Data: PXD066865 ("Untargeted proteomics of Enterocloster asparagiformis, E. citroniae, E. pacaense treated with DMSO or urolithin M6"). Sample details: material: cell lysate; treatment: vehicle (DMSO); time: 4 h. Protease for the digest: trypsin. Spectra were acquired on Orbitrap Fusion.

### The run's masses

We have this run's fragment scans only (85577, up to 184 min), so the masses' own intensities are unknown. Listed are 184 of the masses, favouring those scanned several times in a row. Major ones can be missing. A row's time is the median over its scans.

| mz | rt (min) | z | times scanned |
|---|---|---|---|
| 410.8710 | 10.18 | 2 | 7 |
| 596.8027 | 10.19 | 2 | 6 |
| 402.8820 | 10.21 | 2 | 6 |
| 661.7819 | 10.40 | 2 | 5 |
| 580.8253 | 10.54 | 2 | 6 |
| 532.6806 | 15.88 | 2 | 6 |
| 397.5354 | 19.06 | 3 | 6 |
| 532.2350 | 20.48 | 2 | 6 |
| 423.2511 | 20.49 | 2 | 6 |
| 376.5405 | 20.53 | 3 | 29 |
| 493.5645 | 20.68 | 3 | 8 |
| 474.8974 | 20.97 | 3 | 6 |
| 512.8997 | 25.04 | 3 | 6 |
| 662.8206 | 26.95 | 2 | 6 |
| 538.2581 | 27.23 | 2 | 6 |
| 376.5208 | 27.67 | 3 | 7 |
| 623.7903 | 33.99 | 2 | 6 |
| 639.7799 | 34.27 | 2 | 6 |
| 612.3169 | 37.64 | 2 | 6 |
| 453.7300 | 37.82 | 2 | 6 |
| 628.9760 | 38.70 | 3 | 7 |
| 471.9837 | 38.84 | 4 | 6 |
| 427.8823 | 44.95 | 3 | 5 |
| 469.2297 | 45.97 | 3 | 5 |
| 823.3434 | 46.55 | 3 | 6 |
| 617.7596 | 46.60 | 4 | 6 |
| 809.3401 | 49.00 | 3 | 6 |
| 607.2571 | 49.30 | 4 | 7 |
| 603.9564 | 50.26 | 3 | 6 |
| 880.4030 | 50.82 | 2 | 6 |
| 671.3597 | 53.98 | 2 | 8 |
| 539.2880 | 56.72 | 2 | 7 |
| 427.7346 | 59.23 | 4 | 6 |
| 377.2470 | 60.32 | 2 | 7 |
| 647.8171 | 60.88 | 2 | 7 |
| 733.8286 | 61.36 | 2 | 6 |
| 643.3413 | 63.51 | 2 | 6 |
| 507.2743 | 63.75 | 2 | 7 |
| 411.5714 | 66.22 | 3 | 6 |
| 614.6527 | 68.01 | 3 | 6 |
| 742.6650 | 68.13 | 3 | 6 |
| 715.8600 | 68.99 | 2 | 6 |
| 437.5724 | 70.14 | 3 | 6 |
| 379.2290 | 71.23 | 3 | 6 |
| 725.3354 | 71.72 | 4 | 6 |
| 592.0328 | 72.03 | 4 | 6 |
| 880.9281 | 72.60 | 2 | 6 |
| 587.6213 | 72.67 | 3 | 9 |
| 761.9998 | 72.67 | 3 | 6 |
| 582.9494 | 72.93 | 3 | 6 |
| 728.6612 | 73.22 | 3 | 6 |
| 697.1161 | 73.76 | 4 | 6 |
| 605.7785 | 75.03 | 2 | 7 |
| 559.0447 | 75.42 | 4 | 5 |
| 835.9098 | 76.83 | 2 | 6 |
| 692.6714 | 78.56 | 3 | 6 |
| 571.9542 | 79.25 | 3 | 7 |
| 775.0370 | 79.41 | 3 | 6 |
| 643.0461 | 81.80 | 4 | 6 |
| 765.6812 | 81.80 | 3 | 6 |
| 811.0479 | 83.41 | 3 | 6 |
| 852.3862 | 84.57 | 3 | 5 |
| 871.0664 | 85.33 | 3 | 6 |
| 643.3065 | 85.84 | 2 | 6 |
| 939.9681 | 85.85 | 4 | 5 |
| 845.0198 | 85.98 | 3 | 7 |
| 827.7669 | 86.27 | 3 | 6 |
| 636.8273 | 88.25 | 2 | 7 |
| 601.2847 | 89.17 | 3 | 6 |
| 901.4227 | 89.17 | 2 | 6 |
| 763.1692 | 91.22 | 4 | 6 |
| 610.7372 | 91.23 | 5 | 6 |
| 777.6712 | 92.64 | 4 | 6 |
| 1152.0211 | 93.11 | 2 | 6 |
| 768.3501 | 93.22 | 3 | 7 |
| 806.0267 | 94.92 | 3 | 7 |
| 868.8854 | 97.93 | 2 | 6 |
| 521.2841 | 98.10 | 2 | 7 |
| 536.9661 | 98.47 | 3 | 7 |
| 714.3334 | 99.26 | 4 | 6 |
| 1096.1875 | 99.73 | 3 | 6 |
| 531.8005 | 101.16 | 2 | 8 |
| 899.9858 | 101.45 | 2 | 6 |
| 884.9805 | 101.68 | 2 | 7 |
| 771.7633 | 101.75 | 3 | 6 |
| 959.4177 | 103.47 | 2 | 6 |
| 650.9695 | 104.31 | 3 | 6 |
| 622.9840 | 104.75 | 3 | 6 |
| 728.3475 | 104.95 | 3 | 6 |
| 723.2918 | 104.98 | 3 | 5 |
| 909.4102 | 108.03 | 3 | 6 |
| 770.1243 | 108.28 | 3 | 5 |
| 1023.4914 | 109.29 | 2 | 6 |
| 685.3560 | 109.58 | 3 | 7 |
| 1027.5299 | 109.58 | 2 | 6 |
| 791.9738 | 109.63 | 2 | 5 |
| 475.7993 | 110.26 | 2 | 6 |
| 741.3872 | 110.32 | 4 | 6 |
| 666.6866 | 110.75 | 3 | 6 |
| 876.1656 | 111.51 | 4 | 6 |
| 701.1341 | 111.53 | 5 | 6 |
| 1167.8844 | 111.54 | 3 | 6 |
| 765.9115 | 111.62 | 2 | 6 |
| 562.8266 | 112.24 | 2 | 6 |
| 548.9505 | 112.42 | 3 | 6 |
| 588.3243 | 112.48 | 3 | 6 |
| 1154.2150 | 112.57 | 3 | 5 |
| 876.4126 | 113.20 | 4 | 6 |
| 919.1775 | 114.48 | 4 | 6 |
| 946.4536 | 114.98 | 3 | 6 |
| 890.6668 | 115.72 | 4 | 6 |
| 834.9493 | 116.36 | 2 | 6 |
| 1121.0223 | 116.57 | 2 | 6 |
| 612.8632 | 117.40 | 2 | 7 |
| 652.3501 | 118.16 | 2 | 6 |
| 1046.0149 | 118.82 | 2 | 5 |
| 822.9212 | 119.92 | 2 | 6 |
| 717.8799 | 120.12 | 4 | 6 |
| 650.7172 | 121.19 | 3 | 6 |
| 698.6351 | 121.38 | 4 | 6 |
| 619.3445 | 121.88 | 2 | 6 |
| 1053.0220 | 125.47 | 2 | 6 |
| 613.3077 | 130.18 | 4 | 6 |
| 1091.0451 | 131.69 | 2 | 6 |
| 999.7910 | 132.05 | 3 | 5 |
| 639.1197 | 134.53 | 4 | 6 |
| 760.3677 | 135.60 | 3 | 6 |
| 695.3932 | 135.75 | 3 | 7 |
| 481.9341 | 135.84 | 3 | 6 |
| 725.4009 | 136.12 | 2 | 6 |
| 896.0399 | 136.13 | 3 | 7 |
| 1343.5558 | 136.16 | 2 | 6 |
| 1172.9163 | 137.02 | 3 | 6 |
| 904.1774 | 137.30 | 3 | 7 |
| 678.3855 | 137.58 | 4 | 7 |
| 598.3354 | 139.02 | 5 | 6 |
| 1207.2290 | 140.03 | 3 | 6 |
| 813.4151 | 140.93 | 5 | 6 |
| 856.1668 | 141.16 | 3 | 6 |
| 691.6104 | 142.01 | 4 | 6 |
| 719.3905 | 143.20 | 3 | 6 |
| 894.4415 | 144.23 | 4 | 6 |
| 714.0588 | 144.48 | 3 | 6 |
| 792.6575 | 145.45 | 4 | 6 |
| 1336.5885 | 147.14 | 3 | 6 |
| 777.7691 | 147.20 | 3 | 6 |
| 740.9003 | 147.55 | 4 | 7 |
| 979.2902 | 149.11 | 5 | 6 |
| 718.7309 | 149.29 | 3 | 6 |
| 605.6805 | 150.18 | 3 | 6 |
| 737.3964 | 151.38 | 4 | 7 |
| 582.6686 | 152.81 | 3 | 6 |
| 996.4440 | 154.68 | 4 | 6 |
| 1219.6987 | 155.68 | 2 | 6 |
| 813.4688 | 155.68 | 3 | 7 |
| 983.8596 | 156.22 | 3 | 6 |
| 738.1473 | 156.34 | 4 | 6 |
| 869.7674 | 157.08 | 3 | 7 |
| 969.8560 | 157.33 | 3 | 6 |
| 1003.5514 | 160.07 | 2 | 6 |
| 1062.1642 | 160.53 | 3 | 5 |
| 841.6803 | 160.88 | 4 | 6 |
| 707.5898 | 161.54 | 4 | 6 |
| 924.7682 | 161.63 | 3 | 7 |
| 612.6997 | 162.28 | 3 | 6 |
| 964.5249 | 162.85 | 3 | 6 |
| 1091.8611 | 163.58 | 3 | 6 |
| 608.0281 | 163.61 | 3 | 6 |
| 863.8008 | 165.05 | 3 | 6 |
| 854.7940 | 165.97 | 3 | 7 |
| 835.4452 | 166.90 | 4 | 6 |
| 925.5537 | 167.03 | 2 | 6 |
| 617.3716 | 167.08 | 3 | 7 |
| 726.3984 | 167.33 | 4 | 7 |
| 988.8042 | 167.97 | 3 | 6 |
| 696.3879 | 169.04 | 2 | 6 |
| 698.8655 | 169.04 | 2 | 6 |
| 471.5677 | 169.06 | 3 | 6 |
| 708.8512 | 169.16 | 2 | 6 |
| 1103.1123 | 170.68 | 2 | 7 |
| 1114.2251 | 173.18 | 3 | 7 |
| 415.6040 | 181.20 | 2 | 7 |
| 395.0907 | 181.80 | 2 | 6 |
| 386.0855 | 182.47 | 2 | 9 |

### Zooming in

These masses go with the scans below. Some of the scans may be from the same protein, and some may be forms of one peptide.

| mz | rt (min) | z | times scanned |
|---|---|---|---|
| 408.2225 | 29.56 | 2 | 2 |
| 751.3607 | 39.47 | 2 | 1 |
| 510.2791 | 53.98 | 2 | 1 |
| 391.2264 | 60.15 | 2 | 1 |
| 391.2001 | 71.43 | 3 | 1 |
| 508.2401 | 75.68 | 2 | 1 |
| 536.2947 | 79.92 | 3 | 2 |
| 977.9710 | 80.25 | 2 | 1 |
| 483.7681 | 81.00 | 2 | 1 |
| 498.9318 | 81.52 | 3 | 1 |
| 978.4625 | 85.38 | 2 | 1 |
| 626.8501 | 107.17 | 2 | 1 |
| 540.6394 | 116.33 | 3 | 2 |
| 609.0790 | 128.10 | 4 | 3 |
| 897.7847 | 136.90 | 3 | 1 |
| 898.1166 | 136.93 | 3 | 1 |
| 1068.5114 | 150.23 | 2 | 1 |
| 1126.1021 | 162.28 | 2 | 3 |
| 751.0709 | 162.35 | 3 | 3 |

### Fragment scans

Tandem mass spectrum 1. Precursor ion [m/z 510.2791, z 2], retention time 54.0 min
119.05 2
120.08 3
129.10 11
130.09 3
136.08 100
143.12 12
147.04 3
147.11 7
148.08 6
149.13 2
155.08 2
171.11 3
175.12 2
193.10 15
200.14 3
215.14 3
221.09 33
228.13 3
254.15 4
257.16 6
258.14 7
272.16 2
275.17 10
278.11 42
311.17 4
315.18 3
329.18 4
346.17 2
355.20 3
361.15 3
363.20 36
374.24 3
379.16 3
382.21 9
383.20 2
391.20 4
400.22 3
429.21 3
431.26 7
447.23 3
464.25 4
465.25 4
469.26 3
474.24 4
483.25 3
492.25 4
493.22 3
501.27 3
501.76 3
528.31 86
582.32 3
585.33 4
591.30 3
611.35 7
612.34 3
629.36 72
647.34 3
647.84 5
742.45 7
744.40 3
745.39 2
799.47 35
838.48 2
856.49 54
Annotated peaks: 129.10 = y1-H2O; 130.09 = y1-NH3; 136.08 = imm Y; 143.12 = int(GI-CO); 147.11 = y1; 155.08 = int(PG); 171.11 = int(GI); 193.10 = a2; 200.14 = int(VQ-CO); 215.14 = int(IT); 221.09 = b2; 228.13 = int(VQ); 254.15 = int(PGV); 257.16 = y2-H2O; 258.14 = y2-NH3; 272.16 = int(GIT); 275.17 = y2; 278.11 = b3; 315.18 = y6++; 329.18 = int(GGIT); 355.20 = int(TPGV); 363.20 = a4; 374.24 = y3; 382.21 = int(PGVQ); 391.20 = b4; 431.26 = y4; 464.25 = a5; 474.24 = b5-H2O; 492.25 = b5; 501.27 = precursor-H2O++; 501.76 = precursor-NH3++; 528.31 = y5; 611.35 = y6-H2O; 629.36 = y6; 742.45 = y7; 745.39 = b8; 799.47 = y8; 838.48 = y9-H2O; 856.49 = y9
Peptide call: YGGITPGVQK
Confidence: 0.99
Source protein: SPFH domain-containing protein (CLOSTASPAR_06389, C0DAT4, [Clostridium] asparagiforme)

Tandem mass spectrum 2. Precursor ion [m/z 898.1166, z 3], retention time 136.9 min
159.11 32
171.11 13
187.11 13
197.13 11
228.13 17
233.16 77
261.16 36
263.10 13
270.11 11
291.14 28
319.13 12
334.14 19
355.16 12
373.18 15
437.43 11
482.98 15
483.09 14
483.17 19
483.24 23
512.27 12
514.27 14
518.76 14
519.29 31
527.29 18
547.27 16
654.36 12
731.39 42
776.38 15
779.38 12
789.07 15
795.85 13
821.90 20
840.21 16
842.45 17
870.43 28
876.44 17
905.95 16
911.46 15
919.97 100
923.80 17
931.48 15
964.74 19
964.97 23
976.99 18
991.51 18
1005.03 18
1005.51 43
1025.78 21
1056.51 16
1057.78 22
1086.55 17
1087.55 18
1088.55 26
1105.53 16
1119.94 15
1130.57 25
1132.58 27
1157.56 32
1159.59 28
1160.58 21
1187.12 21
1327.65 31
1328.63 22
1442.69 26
Annotated peaks: 159.11 = a2; 187.11 = b2; 334.14 = int(FDA); 527.29 = y5; 821.90 = y15++; 870.43 = y8; 911.46 = y17-NH3++; 919.97 = y17++; 1005.03 = y19++; 1056.51 = y9; 1086.55 = y20++; 1132.58 = b11-H2O; 1157.56 = y10; 1327.65 = y12; 1442.69 = y13
Peptide call: SVFDAYGLPVTVDGLTWDEVHTAAK at M+1
Confidence: 0.90
Source protein: 3-dehydroquinate synthase (ABID13_001353, A0ABV2FUL3, Enterocloster citroniae)

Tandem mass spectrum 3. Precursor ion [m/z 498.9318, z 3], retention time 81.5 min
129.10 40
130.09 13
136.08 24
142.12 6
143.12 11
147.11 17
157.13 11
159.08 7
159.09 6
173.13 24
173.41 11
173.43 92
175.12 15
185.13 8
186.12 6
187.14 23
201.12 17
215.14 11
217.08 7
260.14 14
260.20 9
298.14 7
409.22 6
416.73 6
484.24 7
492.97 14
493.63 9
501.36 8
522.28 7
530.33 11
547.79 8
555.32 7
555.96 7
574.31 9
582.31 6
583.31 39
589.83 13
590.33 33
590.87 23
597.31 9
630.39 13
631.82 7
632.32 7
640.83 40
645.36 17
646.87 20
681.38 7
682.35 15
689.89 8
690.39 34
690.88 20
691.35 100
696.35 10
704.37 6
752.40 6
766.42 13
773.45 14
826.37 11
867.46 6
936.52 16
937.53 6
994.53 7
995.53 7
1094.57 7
Annotated peaks: 136.08 = imm Y; 175.12 = y1; 187.14 = a2; 215.14 = b2; 530.33 = y4; 547.79 = y9++; 574.31 = y10-H2O++; 583.31 = y10++; 631.82 = y11-H2O++; 632.32 = y11-NH3++; 640.83 = y11++; 645.36 = y5; 682.35 = y12-H2O++; 691.35 = y12++; 773.45 = y6; 936.52 = y7; 1094.57 = y9
Peptide call: ITDAGTYKDLLER
Confidence: 0.99
Source protein: Amidohydrolase family protein (GPL26_04190, A0A3E2VMP5, Enterocloster citroniae)

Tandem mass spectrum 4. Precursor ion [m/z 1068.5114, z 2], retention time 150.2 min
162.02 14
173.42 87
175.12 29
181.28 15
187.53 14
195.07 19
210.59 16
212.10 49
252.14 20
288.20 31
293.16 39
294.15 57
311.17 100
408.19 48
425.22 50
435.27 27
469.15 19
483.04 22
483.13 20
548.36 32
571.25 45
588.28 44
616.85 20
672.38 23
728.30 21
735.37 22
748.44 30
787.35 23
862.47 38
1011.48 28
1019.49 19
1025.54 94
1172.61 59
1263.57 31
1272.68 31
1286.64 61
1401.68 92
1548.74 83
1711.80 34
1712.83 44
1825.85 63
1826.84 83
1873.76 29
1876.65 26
Annotated peaks: 175.12 = y1; 195.07 = b2-NH3; 212.10 = b2; 288.20 = y2; 293.16 = b3-H2O; 294.15 = b3-NH3; 311.17 = b3; 408.19 = b4-NH3; 425.22 = b4; 435.27 = y3; 548.36 = y4; 571.25 = b5-NH3; 588.28 = b5; 748.44 = y6; 862.47 = y7; 1011.48 = y16++; 1025.54 = y8; 1172.61 = y9; 1286.64 = y10; 1401.68 = y11; 1548.74 = y12; 1711.80 = y13; 1825.85 = y14; 1826.84 = y14 isotope
Peptide call: NPVNYFDNFYNAELFLR
Confidence: 0.99
Source protein: SPFH domain-containing protein (CLOSTASPAR_06389, C0DAT4, [Clostridium] asparagiforme)

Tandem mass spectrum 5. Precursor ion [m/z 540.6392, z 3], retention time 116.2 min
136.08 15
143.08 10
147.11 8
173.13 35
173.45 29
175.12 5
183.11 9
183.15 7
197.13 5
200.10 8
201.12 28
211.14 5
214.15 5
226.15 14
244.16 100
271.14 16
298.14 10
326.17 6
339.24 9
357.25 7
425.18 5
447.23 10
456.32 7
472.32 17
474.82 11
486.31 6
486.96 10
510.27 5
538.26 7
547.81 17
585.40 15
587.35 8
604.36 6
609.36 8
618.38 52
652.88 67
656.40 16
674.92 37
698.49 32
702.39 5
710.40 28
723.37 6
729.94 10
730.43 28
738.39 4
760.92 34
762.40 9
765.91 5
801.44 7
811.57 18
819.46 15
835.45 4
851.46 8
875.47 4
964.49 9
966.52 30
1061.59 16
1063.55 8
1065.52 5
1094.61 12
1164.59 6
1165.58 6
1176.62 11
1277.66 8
Annotated peaks: 136.08 = imm Y; 147.11 = y1; 173.13 = a2; 183.11 = b2-H2O; 183.15 = int(PL-CO); 201.12 = b2; 211.14 = int(PL); 226.15 = y2-H2O; 244.16 = y2; 298.14 = b3-H2O; 326.17 = int(DPL); 339.24 = y3-H2O; 357.25 = y3; 456.32 = y4; 486.31 = int(PLKF); 510.27 = int(KFYA); 547.81 = y9++; 604.36 = y10++; 652.88 = y11++; 656.40 = y6; 710.40 = y12++; 760.92 = y13++; 801.44 = b7; 819.46 = y7; 966.52 = y8; 1094.61 = y9; 1164.59 = b10
Peptide call: VTDPLKFYAEVIPK
Confidence: 0.99
Source protein: SPFH domain-containing protein (CLOSTASPAR_06389, C0DAT4, [Clostridium] asparagiforme)
Likely co-fragmented peptide: AAQIGTEHILIAILR, charge 3, m/z 540.33; its peaks: 143.08 = b2; 175.12 = y1; 271.14 = b3; 472.32 = y4; 698.49 = y6; 811.57 = y7

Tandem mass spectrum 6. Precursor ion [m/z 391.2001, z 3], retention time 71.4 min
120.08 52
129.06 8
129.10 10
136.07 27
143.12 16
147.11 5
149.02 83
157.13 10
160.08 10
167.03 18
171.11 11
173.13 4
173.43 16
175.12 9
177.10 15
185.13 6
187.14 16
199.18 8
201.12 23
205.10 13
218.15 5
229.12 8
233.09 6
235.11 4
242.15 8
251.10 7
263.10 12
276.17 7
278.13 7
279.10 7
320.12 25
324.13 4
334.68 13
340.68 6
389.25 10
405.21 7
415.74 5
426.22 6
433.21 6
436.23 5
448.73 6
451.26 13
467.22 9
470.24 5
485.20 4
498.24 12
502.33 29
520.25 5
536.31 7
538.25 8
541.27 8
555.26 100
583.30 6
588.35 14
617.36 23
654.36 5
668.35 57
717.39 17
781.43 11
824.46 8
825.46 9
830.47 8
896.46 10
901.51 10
Annotated peaks: 120.08 = imm F; 129.06 = b2; 278.13 = y5++; 320.12 = int(GFD); 334.68 = y6++; 433.21 = int(GFDI); 448.73 = y8++; 498.24 = y4; 555.26 = y5; 668.35 = y6; 781.43 = y7; 896.46 = y8
Peptide call: AGFDIIGGHRE
Confidence: 0.99
Source protein: a variant or close relative of 3-dehydroquinate synthase (ABID13_001353, A0ABV2FUL3, Enterocloster citroniae)

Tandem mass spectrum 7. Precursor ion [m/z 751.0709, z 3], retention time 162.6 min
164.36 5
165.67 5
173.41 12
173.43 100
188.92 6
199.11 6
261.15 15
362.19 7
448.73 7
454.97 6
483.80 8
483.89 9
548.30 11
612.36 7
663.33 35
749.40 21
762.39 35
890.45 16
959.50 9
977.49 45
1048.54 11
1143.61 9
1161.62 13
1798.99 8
Annotated peaks: 261.15 = y3; 548.30 = y6; 663.33 = y7; 749.40 = b7; 762.39 = y8; 890.45 = y9; 977.49 = y10; 1048.54 = b10; 1143.61 = b11-H2O; 1161.62 = b11
Peptide call: GVGFFQIPTTLLSQVDSSIGGK
Confidence: 0.90
Source protein: 3-dehydroquinate synthase (ABID13_001353, A0ABV2FUL3, Enterocloster citroniae)

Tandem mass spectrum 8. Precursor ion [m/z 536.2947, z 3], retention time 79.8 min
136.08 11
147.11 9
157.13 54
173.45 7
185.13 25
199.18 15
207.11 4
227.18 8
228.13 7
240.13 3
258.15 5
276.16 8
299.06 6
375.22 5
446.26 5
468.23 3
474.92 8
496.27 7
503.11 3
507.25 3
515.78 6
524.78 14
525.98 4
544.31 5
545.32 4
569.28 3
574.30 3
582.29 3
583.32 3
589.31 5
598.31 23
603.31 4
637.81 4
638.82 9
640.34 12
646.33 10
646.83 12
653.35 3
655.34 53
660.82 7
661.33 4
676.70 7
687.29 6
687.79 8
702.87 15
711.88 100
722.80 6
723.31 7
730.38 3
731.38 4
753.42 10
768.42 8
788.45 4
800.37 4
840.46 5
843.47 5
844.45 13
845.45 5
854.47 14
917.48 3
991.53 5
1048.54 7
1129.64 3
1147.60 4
Annotated peaks: 147.11 = y1; 157.13 = a2; 185.13 = b2; 199.18 = int(LL-CO); 227.18 = int(LL); 228.13 = int(LN); 258.15 = y2-H2O; 276.16 = y2; 375.22 = y3; 446.26 = y4; 474.92 = y13+++; 496.27 = y9++; 515.78 = y10-H2O++; 524.78 = y10++; 583.32 = y5; 589.31 = y11-H2O++; 598.31 = y11++; 640.34 = y6; 646.33 = y12-H2O++; 646.83 = y12-NH3++; 655.34 = y12++; 702.87 = y13-H2O++; 711.88 = y13++; 753.42 = y7; 768.42 = y14++; 854.47 = y8; 991.53 = y9; 1048.54 = y10
Peptide call: ALLNFGHTLGHAVEK
Confidence: 0.99
Source protein: 3-dehydroquinate synthase (ABID13_001353, A0ABV2FUL3, Enterocloster citroniae)

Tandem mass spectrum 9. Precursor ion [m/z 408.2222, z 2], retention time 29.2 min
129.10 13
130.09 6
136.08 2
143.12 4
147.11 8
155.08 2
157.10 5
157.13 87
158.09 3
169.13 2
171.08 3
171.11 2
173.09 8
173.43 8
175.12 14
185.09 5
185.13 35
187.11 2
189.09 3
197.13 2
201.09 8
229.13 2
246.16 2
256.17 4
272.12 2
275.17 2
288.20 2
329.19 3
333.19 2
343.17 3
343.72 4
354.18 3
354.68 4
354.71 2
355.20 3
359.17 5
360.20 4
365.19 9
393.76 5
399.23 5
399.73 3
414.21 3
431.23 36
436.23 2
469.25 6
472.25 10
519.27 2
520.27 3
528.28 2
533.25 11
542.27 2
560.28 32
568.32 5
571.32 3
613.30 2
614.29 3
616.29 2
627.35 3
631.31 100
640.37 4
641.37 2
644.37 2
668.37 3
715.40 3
Annotated peaks: 157.13 = a2; 158.09 = y1-NH3; 173.09 = int(AE-CO); 175.12 = y1; 185.13 = b2; 201.09 = int(AE); 229.13 = y2-NH3; 246.16 = y2; 256.17 = b3; 272.12 = int(AEA); 343.17 = y3-NH3; 360.20 = y3; 414.21 = y4-NH3; 431.23 = y4; 542.27 = y5-H2O; 560.28 = y5; 613.30 = y6-H2O; 631.31 = y6
Peptide call: ALAEANAR
Confidence: 0.99
Source protein: Dihydroorotate dehydrogenase B (NAD(+)), electron transfer subunit (pyrK, A0ABV1D6J8, Enterocloster hominis)

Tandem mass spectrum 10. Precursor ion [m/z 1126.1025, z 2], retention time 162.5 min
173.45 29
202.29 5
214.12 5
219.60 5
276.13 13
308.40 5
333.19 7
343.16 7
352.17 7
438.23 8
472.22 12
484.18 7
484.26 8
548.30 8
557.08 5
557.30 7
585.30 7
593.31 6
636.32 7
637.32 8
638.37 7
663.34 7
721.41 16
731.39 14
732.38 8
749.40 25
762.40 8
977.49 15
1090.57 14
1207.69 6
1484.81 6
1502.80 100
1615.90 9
Same neutral mass as scan 7, in a different charge state and at about the same time. The peaks in common include that scan's b7, y6, y7, y8 and y10.
Annotated peaks: 214.12 = b3; 276.13 = int(FQ); 352.17 = int(GFF); 548.30 = y6; 636.32 = b6; 663.34 = y7; 731.39 = b7-H2O; 732.38 = b7-NH3; 749.40 = b7; 762.40 = y8; 977.49 = y10; 1090.57 = y11; 1484.81 = y15-H2O; 1502.80 = y15; 1615.90 = y16
Peptide call: GVGFFQIPTTLLSQVDSSIGGK
Confidence: 0.90
Source protein: 3-dehydroquinate synthase (ABID13_001353, A0ABV2FUL3, Enterocloster citroniae)

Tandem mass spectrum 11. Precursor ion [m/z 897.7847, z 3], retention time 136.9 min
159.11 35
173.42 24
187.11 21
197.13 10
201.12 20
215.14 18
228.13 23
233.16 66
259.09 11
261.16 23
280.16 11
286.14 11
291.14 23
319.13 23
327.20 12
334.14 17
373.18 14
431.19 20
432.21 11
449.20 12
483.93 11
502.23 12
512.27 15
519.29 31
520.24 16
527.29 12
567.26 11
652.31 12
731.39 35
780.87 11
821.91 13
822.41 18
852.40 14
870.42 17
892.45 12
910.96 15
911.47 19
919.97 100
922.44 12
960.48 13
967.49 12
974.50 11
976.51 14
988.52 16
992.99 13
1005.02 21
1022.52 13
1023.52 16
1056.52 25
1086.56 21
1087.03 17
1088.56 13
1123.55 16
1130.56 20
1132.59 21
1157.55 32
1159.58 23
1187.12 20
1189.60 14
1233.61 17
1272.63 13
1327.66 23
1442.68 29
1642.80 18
Annotated peaks: 159.11 = a2; 187.11 = b2; 197.13 = int(PV); 201.12 = y2-NH3; 215.14 = int(LT); 286.14 = int(DGL); 334.14 = int(FDA); 431.19 = b4-H2O; 449.20 = b4; 502.23 = b5-H2O; 512.27 = int(PVTVD); 520.24 = b5; 527.29 = y5; 821.91 = y15++; 822.41 = y15++ isotope; 870.42 = y8; 910.96 = y17-H2O++; 911.47 = y17-H2O++ isotope; 919.97 = y17++; 967.49 = y18-H2O++; 976.51 = y18++; 1005.02 = y19++; 1056.52 = y9; 1086.56 = y20++; 1157.55 = y10; 1327.66 = y12; 1442.68 = y13; 1642.80 = y15
Peptide call: SVFDAYGLPVTVDGLTWDEVHTAAK
Confidence: 0.99
Source protein: 3-dehydroquinate synthase (ABID13_001353, A0ABV2FUL3, Enterocloster citroniae)

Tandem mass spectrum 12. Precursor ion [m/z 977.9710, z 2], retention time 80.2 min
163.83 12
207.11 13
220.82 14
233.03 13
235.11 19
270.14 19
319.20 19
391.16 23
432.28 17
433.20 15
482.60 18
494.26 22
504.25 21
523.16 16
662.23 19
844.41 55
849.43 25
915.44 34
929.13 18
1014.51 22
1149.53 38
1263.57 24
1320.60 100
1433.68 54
Annotated peaks: 207.11 = a2; 235.11 = b2; 319.20 = y3; 391.16 = b4-H2O; 432.28 = y4; 504.25 = b5-H2O; 849.43 = y8; 1149.53 = y11; 1263.57 = y12; 1320.60 = y13; 1433.68 = y14
Peptide call: YASSILGNGNESDQSLTAK
Confidence: 0.90
Source protein: DsrE family protein (WMQ36_16155, A0ABV1DA23, Enterocloster hominis)

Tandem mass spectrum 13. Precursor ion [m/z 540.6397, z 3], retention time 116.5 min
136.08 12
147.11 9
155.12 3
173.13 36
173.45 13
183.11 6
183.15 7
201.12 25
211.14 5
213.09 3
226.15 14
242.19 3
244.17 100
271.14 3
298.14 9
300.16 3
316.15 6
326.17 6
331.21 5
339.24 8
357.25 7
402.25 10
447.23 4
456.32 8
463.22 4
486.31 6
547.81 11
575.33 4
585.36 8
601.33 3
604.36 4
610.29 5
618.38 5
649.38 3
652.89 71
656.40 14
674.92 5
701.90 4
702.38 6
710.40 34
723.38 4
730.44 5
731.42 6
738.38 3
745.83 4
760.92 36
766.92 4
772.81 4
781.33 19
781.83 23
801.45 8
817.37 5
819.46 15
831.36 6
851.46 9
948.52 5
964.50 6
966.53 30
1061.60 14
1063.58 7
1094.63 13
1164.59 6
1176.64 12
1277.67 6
Same precursor as scan 5 and at about the same time. The peaks in common include that scan's y7, y8, y9, y9++, y10++, y11++, y12++ and y13++.
Annotated peaks: 136.08 = imm Y; 147.11 = y1; 173.13 = a2; 183.11 = b2-H2O; 183.15 = int(PL-CO); 201.12 = b2; 211.14 = int(PL); 213.09 = int(DP); 226.15 = y2-H2O; 242.19 = int(LK); 244.17 = y2; 298.14 = b3-H2O; 300.16 = int(AEV); 316.15 = b3; 326.17 = int(DPL); 339.24 = y3-H2O; 357.25 = y3; 456.32 = y4; 463.22 = int(YAEV); 486.31 = int(PLKF); 547.81 = y9++; 585.36 = y5; 604.36 = y10++; 652.89 = y11++; 656.40 = y6; 710.40 = y12++; 760.92 = y13++; 801.45 = b7; 819.46 = y7; 948.52 = y8-H2O; 964.50 = b8; 966.53 = y8; 1094.63 = y9; 1164.59 = b10
Peptide call: VTDPLKFYAEVIPK
Confidence: 0.99
Source protein: SPFH domain-containing protein (CLOSTASPAR_06389, C0DAT4, [Clostridium] asparagiforme)

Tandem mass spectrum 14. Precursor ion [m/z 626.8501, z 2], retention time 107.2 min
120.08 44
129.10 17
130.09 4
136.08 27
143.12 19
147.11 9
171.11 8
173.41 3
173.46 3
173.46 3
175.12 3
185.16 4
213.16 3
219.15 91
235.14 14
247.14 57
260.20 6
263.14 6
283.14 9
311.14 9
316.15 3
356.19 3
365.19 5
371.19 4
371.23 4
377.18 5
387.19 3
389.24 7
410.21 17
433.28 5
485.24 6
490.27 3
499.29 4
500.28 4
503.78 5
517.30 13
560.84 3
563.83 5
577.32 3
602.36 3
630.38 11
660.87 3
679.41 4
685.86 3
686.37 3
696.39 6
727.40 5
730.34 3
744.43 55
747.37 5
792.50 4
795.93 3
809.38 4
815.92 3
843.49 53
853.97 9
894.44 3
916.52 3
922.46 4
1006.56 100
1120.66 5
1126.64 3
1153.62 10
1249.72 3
Annotated peaks: 120.08 = imm F; 129.10 = y1-H2O; 130.09 = y1-NH3; 136.08 = imm Y; 147.11 = y1; 219.15 = a2; 235.14 = int(YV-CO); 247.14 = b2; 260.20 = y2; 263.14 = int(YV); 283.14 = int(FY-CO); 311.14 = int(FY); 356.19 = int(NLQ); 371.19 = int(LQE); 371.23 = y3-H2O; 377.18 = int(YVN); 389.24 = y3; 410.21 = b3; 485.24 = int(NLQE); 499.29 = y4-H2O; 503.78 = y8++; 517.30 = y4; 577.32 = y9++; 630.38 = y5; 727.40 = y6-NH3; 744.43 = y6; 843.49 = y7; 1006.56 = y8; 1153.62 = y9
Peptide call: VFYVNLQEIK
Confidence: 0.99
Source protein: SPFH domain-containing protein (CLOSTASPAR_06389, C0DAT4, [Clostridium] asparagiforme)

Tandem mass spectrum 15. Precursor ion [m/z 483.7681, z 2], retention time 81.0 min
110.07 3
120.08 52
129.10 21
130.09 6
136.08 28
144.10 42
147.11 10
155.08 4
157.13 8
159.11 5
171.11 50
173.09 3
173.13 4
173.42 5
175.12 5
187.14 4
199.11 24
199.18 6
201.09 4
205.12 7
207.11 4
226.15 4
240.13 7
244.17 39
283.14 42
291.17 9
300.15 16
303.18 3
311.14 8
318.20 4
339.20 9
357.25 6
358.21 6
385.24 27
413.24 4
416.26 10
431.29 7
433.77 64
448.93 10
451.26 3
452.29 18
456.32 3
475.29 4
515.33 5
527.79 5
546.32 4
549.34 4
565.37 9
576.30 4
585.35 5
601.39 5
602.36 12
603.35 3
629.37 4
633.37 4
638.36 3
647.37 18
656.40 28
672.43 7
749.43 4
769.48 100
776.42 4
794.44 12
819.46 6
Compared with scan 5, the neutral mass is about 653.37 Da lighter. Recurring here: that scan's y1, y2, y3, y4, y6 and y7.
Annotated peaks: 120.08 = imm F; 129.10 = y1-H2O; 130.09 = y1-NH3; 136.08 = imm Y; 147.11 = y1; 226.15 = y2-H2O; 244.17 = y2; 283.14 = a2; 300.15 = int(AEV); 311.14 = b2; 357.25 = y3; 413.24 = int(AEVI); 456.32 = y4; 585.35 = y5; 656.40 = y6; 819.46 = y7
Peptide call: FYAEVIPK
Confidence: 0.99
Source protein: SPFH domain-containing protein (CLOSTASPAR_06389, C0DAT4, [Clostridium] asparagiforme)

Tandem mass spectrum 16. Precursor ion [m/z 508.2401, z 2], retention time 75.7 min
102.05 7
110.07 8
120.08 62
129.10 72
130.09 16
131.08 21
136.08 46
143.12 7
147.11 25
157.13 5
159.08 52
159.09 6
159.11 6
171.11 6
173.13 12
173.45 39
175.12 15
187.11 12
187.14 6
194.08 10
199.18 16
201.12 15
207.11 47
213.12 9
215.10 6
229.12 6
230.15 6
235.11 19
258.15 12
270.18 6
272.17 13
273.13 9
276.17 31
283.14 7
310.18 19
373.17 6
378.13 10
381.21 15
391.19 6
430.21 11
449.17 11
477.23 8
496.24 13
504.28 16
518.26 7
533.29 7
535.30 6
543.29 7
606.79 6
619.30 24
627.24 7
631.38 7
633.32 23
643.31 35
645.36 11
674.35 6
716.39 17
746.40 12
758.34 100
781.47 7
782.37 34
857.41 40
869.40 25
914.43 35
Annotated peaks: 120.08 = imm F; 129.10 = y1-H2O; 130.09 = y1-NH3; 131.08 = a2; 136.08 = imm Y; 147.11 = y1; 159.08 = b2; 187.11 = int(VD-CO); 207.11 = int(AY-CO); 215.10 = int(VD); 230.15 = a3; 235.11 = int(AY); 258.15 = b3; 310.18 = y2; 373.17 = b4; 378.13 = int(DFD); 381.21 = y3; 449.17 = int(DFDA); 496.24 = y4; 643.31 = y5; 758.34 = y6; 857.41 = y7; 914.43 = y8
Peptide call: TGVDFDAYK
Confidence: 0.99
Source protein: 3-dehydroquinate synthase (ABID13_001353, A0ABV2FUL3, Enterocloster citroniae)

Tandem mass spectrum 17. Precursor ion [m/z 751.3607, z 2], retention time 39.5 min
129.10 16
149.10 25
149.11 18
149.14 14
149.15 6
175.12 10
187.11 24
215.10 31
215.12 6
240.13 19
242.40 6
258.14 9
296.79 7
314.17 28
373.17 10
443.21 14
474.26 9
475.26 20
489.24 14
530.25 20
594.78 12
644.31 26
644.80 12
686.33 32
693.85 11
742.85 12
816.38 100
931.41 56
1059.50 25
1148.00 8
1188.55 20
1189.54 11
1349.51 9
Annotated peaks: 175.12 = y1; 187.11 = a2; 215.10 = b2; 240.13 = int(EK-H2O); 258.14 = int(EK); 314.17 = b3; 373.17 = int(EKD); 443.21 = b4; 489.24 = y4; 530.25 = y9++; 594.78 = y10++; 644.31 = y11++; 686.33 = b6; 693.85 = y12++; 742.85 = precursor-NH3++; 816.38 = y7; 931.41 = y8; 1059.50 = y9; 1188.55 = y10
Peptide call: DVVEKDPTEQGER
Confidence: 0.99
Source protein: a variant or close relative of 3-dehydroquinate synthase (ABID13_001353, A0ABV2FUL3, Enterocloster citroniae)

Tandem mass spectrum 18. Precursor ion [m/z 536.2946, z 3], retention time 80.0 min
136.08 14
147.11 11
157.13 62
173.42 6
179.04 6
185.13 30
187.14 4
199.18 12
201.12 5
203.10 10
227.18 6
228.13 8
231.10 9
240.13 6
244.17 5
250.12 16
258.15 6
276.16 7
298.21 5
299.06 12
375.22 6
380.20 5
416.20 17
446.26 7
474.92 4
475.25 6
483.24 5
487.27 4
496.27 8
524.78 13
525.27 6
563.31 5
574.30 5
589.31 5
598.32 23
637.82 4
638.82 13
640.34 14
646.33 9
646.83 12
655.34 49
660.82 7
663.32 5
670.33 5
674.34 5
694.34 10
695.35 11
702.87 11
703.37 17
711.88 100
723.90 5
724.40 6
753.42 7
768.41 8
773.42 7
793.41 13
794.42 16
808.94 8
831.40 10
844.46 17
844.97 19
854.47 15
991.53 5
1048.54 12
Same precursor as scan 8 and at about the same time. Shared peaks include scan 8's y9++, y10, y10++, y11++, y12++, y13++, y13+++ and y14++.
Annotated peaks: 147.11 = y1; 157.13 = a2; 185.13 = b2; 199.18 = int(LL-CO); 227.18 = int(LL); 228.13 = int(LN); 258.15 = y2-H2O; 276.16 = y2; 298.21 = b3; 375.22 = y3; 446.26 = y4; 474.92 = y13+++; 475.25 = y13+++ isotope; 487.27 = y9-H2O++; 496.27 = y9++; 524.78 = y10++; 589.31 = y11-H2O++; 598.32 = y11++; 640.34 = y6; 646.33 = y12-H2O++; 646.83 = y12-NH3++; 655.34 = y12++; 702.87 = y13-H2O++; 703.37 = y13-NH3++; 711.88 = y13++; 753.42 = y7; 768.41 = y14++; 854.47 = y8; 991.53 = y9; 1048.54 = y10
Peptide call: ALLNFGHTLGHAVEK
Confidence: 0.99
Source protein: 3-dehydroquinate synthase (ABID13_001353, A0ABV2FUL3, Enterocloster citroniae)

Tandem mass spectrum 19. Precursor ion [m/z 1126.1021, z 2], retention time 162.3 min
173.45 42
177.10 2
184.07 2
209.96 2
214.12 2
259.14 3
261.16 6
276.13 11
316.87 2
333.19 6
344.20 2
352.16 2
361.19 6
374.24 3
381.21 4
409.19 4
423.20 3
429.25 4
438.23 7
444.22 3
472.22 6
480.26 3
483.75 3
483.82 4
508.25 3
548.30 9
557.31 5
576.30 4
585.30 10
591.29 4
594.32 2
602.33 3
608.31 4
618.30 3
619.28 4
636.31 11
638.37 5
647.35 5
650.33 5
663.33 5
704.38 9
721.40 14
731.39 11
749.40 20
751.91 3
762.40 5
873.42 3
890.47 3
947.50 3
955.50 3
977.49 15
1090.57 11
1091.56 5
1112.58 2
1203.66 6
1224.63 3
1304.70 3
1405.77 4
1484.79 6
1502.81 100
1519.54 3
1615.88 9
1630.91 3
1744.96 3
The same precursor as scan 10 and at about the same time. Shared peaks include that scan's b7, y6, y7, y8, y10, y11, y15 and y16.
Annotated peaks: 214.12 = b3; 261.16 = y3; 276.13 = int(FQ); 333.19 = a4; 352.16 = int(GFF); 361.19 = b4; 374.24 = y4; 423.20 = int(FFQ); 480.26 = a5; 508.25 = b5; 548.30 = y6; 602.33 = y12++; 618.30 = b6-H2O; 619.28 = b6-NH3; 636.31 = b6; 663.33 = y7; 721.40 = a7; 731.39 = b7-H2O; 749.40 = b7; 751.91 = y15++; 762.40 = y8; 947.50 = b9; 977.49 = y10; 1090.57 = y11; 1203.66 = y12; 1304.70 = y13; 1484.79 = y15-H2O; 1502.81 = y15; 1615.88 = y16
Peptide call: GVGFFQIPTTLLSQVDSSIGGK
Confidence: 0.99
Source protein: 3-dehydroquinate synthase (ABID13_001353, A0ABV2FUL3, Enterocloster citroniae)

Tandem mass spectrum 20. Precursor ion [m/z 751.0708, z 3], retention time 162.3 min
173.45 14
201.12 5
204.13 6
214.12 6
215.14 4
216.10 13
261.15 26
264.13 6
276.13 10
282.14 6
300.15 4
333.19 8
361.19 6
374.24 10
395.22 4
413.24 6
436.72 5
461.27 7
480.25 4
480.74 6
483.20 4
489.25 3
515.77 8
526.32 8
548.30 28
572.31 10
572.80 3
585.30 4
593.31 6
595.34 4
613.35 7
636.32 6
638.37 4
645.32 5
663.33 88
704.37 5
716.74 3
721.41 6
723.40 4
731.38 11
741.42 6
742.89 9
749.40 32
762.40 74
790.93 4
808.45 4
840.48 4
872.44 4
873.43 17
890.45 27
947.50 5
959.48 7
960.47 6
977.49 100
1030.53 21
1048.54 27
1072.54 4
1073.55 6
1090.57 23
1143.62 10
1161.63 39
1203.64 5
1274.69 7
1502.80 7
Same neutral mass as scan 10, in a different charge state and at about the same time. Shared peaks include that scan's b6, b7, y6, y7, y8, y10, y11 and y15.
Annotated peaks: 201.12 = int(LS); 204.13 = y2; 214.12 = b3; 215.14 = int(TL); 216.10 = int(SQ); 261.15 = y3; 276.13 = int(FQ); 282.14 = int(PTT-H2O); 300.15 = int(PTT); 333.19 = a4; 361.19 = b4; 374.24 = y4; 413.24 = int(IPTT); 436.72 = y9-H2O++; 461.27 = y5; 480.74 = y10-NH3++; 489.25 = y10++; 526.32 = int(PTTLL); 548.30 = y6; 613.35 = int(PTTLLS); 636.32 = b6; 645.32 = y7-H2O; 663.33 = y7; 721.41 = a7; 731.38 = b7-H2O; 742.89 = y15-H2O++; 749.40 = b7; 762.40 = y8; 808.45 = y16++; 872.44 = y9-H2O; 873.43 = y9-NH3; 890.45 = y9; 947.50 = b9; 959.48 = y10-H2O; 960.47 = y10-NH3; 977.49 = y10; 1030.53 = b10-H2O; 1048.54 = b10; 1073.55 = y11-NH3; 1090.57 = y11; 1143.62 = b11-H2O; 1161.63 = b11; 1502.80 = y15
Peptide call: GVGFFQIPTTLLSQVDSSIGGK
Confidence: 0.99
Source protein: 3-dehydroquinate synthase (ABID13_001353, A0ABV2FUL3, Enterocloster citroniae)

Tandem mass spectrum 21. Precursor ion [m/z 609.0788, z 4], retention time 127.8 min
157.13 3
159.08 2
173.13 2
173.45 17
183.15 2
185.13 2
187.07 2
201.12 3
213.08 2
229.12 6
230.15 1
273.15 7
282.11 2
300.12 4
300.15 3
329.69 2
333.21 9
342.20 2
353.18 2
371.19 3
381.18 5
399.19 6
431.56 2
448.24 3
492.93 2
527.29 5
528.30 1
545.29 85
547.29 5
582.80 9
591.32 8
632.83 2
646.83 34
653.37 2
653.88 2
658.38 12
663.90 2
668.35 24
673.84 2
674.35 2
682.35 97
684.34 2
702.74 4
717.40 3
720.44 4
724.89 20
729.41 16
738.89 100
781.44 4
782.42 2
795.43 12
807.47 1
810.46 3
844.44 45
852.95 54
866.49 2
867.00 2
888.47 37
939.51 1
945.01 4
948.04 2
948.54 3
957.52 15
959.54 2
Annotated peaks: 157.13 = int(AL-CO); 159.08 = int(DA-CO); 185.13 = int(AL); 187.07 = int(DA); 201.12 = int(ID-CO); 213.08 = int(PD); 229.12 = int(ID); 230.15 = b5+++; 273.15 = y5++; 282.11 = int(PDS-H2O); 300.12 = int(PDS); 300.15 = int(IDA); 329.69 = y6++; 333.21 = y3; 342.20 = int(LID); 399.19 = int(PDSV); 431.56 = b10+++; 448.24 = y4; 492.93 = b12+++; 527.29 = y5-H2O; 545.29 = y5; 582.80 = b9++; 646.83 = b10++; 658.38 = y6; 673.84 = b11-NH3++; 682.35 = b11++; 729.41 = y7; 738.89 = b12++; 795.43 = b13++; 844.44 = y8; 852.95 = b14++; 888.47 = b15++; 939.51 = y9-H2O; 945.01 = b16++; 957.52 = y9
Peptide call: VRLYRPFC[+58.0055]AQALIDAIPDSVK
Confidence: 0.40

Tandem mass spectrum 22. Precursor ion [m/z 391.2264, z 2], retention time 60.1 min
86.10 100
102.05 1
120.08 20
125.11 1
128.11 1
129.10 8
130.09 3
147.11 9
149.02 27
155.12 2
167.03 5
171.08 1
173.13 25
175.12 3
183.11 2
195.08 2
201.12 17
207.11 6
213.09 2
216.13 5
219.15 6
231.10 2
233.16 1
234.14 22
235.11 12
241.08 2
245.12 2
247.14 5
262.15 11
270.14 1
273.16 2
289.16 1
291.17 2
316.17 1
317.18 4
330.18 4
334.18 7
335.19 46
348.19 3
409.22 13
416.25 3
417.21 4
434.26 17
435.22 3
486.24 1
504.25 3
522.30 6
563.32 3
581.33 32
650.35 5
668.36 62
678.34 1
Annotated peaks: 86.10 = imm L/I; 120.08 = imm F; 129.10 = y1-H2O; 130.09 = y1-NH3; 147.11 = y1; 173.13 = a2; 183.11 = b2-H2O; 201.12 = b2; 207.11 = int(SF-CO); 216.13 = y2-H2O; 219.15 = int(FV-CO); 234.14 = y2; 235.11 = int(SF); 247.14 = int(FV); 291.17 = y5++; 316.17 = int(SFV-H2O); 317.18 = y3-H2O; 330.18 = b3-H2O; 334.18 = int(SFV); 335.19 = y3; 348.19 = b3; 416.25 = y4-H2O; 434.26 = y4; 435.22 = int(SFVT); 563.32 = y5-H2O; 581.33 = y5; 650.35 = y6-H2O; 668.36 = y6
Peptide call: ISFVTSK
Confidence: 0.99
Source protein: SPFH domain-containing protein (CLOSTASPAR_06389, C0DAT4, [Clostridium] asparagiforme)

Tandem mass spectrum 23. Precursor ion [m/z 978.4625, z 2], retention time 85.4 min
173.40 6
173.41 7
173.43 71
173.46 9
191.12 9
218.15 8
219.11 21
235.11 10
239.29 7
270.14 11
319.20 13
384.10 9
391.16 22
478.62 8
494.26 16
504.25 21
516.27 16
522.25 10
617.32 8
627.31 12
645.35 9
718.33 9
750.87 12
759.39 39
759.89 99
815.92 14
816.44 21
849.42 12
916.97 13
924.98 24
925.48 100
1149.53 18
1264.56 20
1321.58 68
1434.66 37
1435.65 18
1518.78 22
Relative to scan 12, the neutral mass is about 0.98 Da heavier. Recurring here: scan 12's b2, y3, y8 and y11. Shifted by that mass: that scan's y12 to 1264.56, y13 to 1321.58, y14 to 1434.66.
Annotated peaks: 218.15 = y2; 235.11 = b2; 319.20 = y3; 391.16 = b4-H2O; 494.26 = a5; 504.25 = b5-H2O; 522.25 = b5; 617.32 = b6-H2O; 849.42 = y8; 1149.53 = y11; 1264.56 = y12; 1321.58 = y13; 1434.66 = y14
Peptide call: YASSILGN[+0.9840]GNESDQSLTAK
Confidence: 0.90
Source protein: DsrE family protein (WMQ36_16155, A0ABV1DA23, Enterocloster hominis)

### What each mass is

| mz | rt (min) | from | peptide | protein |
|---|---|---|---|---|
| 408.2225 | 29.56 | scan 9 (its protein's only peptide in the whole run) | ALAEANAR | pyrK (rests on one peptide) |
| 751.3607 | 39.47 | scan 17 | DVVEKDPTEQGER | a variant or close relative of 3-dehydroquinate synthase (A0ABV2FUL3) |
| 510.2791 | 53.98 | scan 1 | YGGITPGVQK | SPFH domain-containing protein (C0DAT4) |
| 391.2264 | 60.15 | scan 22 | ISFVTSK | SPFH domain-containing protein (C0DAT4) |
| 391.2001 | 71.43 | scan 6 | AGFDIIGGHRE | a variant or close relative of 3-dehydroquinate synthase (A0ABV2FUL3) |
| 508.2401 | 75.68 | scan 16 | TGVDFDAYK | 3-dehydroquinate synthase (A0ABV2FUL3) |
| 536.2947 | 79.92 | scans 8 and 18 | ALLNFGHTLGHAVEK | 3-dehydroquinate synthase (A0ABV2FUL3) |
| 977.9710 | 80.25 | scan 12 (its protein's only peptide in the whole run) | YASSILGNGNESDQSLTAK | DsrE family protein (A0ABV1DA23) (rests on one peptide) |
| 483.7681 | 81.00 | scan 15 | FYAEVIPK | SPFH domain-containing protein (C0DAT4) |
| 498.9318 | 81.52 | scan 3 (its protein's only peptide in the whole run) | ITDAGTYKDLLER | Amidohydrolase family protein (A0A3E2VMP5) (rests on one peptide) |
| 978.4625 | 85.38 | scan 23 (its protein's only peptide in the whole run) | YASSILGN[+0.9840]GNESDQSLTAK | DsrE family protein (A0ABV1DA23) (rests on one peptide) |
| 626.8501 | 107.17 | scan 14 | VFYVNLQEIK | SPFH domain-containing protein (C0DAT4) |
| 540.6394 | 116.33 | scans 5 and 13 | VTDPLKFYAEVIPK | SPFH domain-containing protein (C0DAT4) |
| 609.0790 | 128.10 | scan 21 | VRLYRPFC[+58.0055]AQALIDAIPDSVK (only a guess) | - |
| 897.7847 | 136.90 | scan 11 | SVFDAYGLPVTVDGLTWDEVHTAAK | 3-dehydroquinate synthase (A0ABV2FUL3) |
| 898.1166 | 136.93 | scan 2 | SVFDAYGLPVTVDGLTWDEVHTAAK at M+1 | 3-dehydroquinate synthase (A0ABV2FUL3) |
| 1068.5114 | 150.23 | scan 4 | NPVNYFDNFYNAELFLR | SPFH domain-containing protein (C0DAT4) |
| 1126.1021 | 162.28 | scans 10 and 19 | GVGFFQIPTTLLSQVDSSIGGK | 3-dehydroquinate synthase (A0ABV2FUL3) |
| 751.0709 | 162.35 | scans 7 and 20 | GVGFFQIPTTLLSQVDSSIGGK | 3-dehydroquinate synthase (A0ABV2FUL3) |

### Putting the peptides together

- Scans 1, 4, 5, 13, 14, 15 and 22: 6 peptides of SPFH domain-containing protein (CLOSTASPAR_06389, C0DAT4, [Clostridium] asparagiforme). These scans cover residues 115-134, 142-158, 167-180 and 216-222 of its 454 residues.
- Scans 2, 6, 7, 8, 10, 11, 16, 17, 18, 19 and 20: 6 peptides of 3-dehydroquinate synthase (ABID13_001353, A0ABV2FUL3, Enterocloster citroniae) or of its close relatives.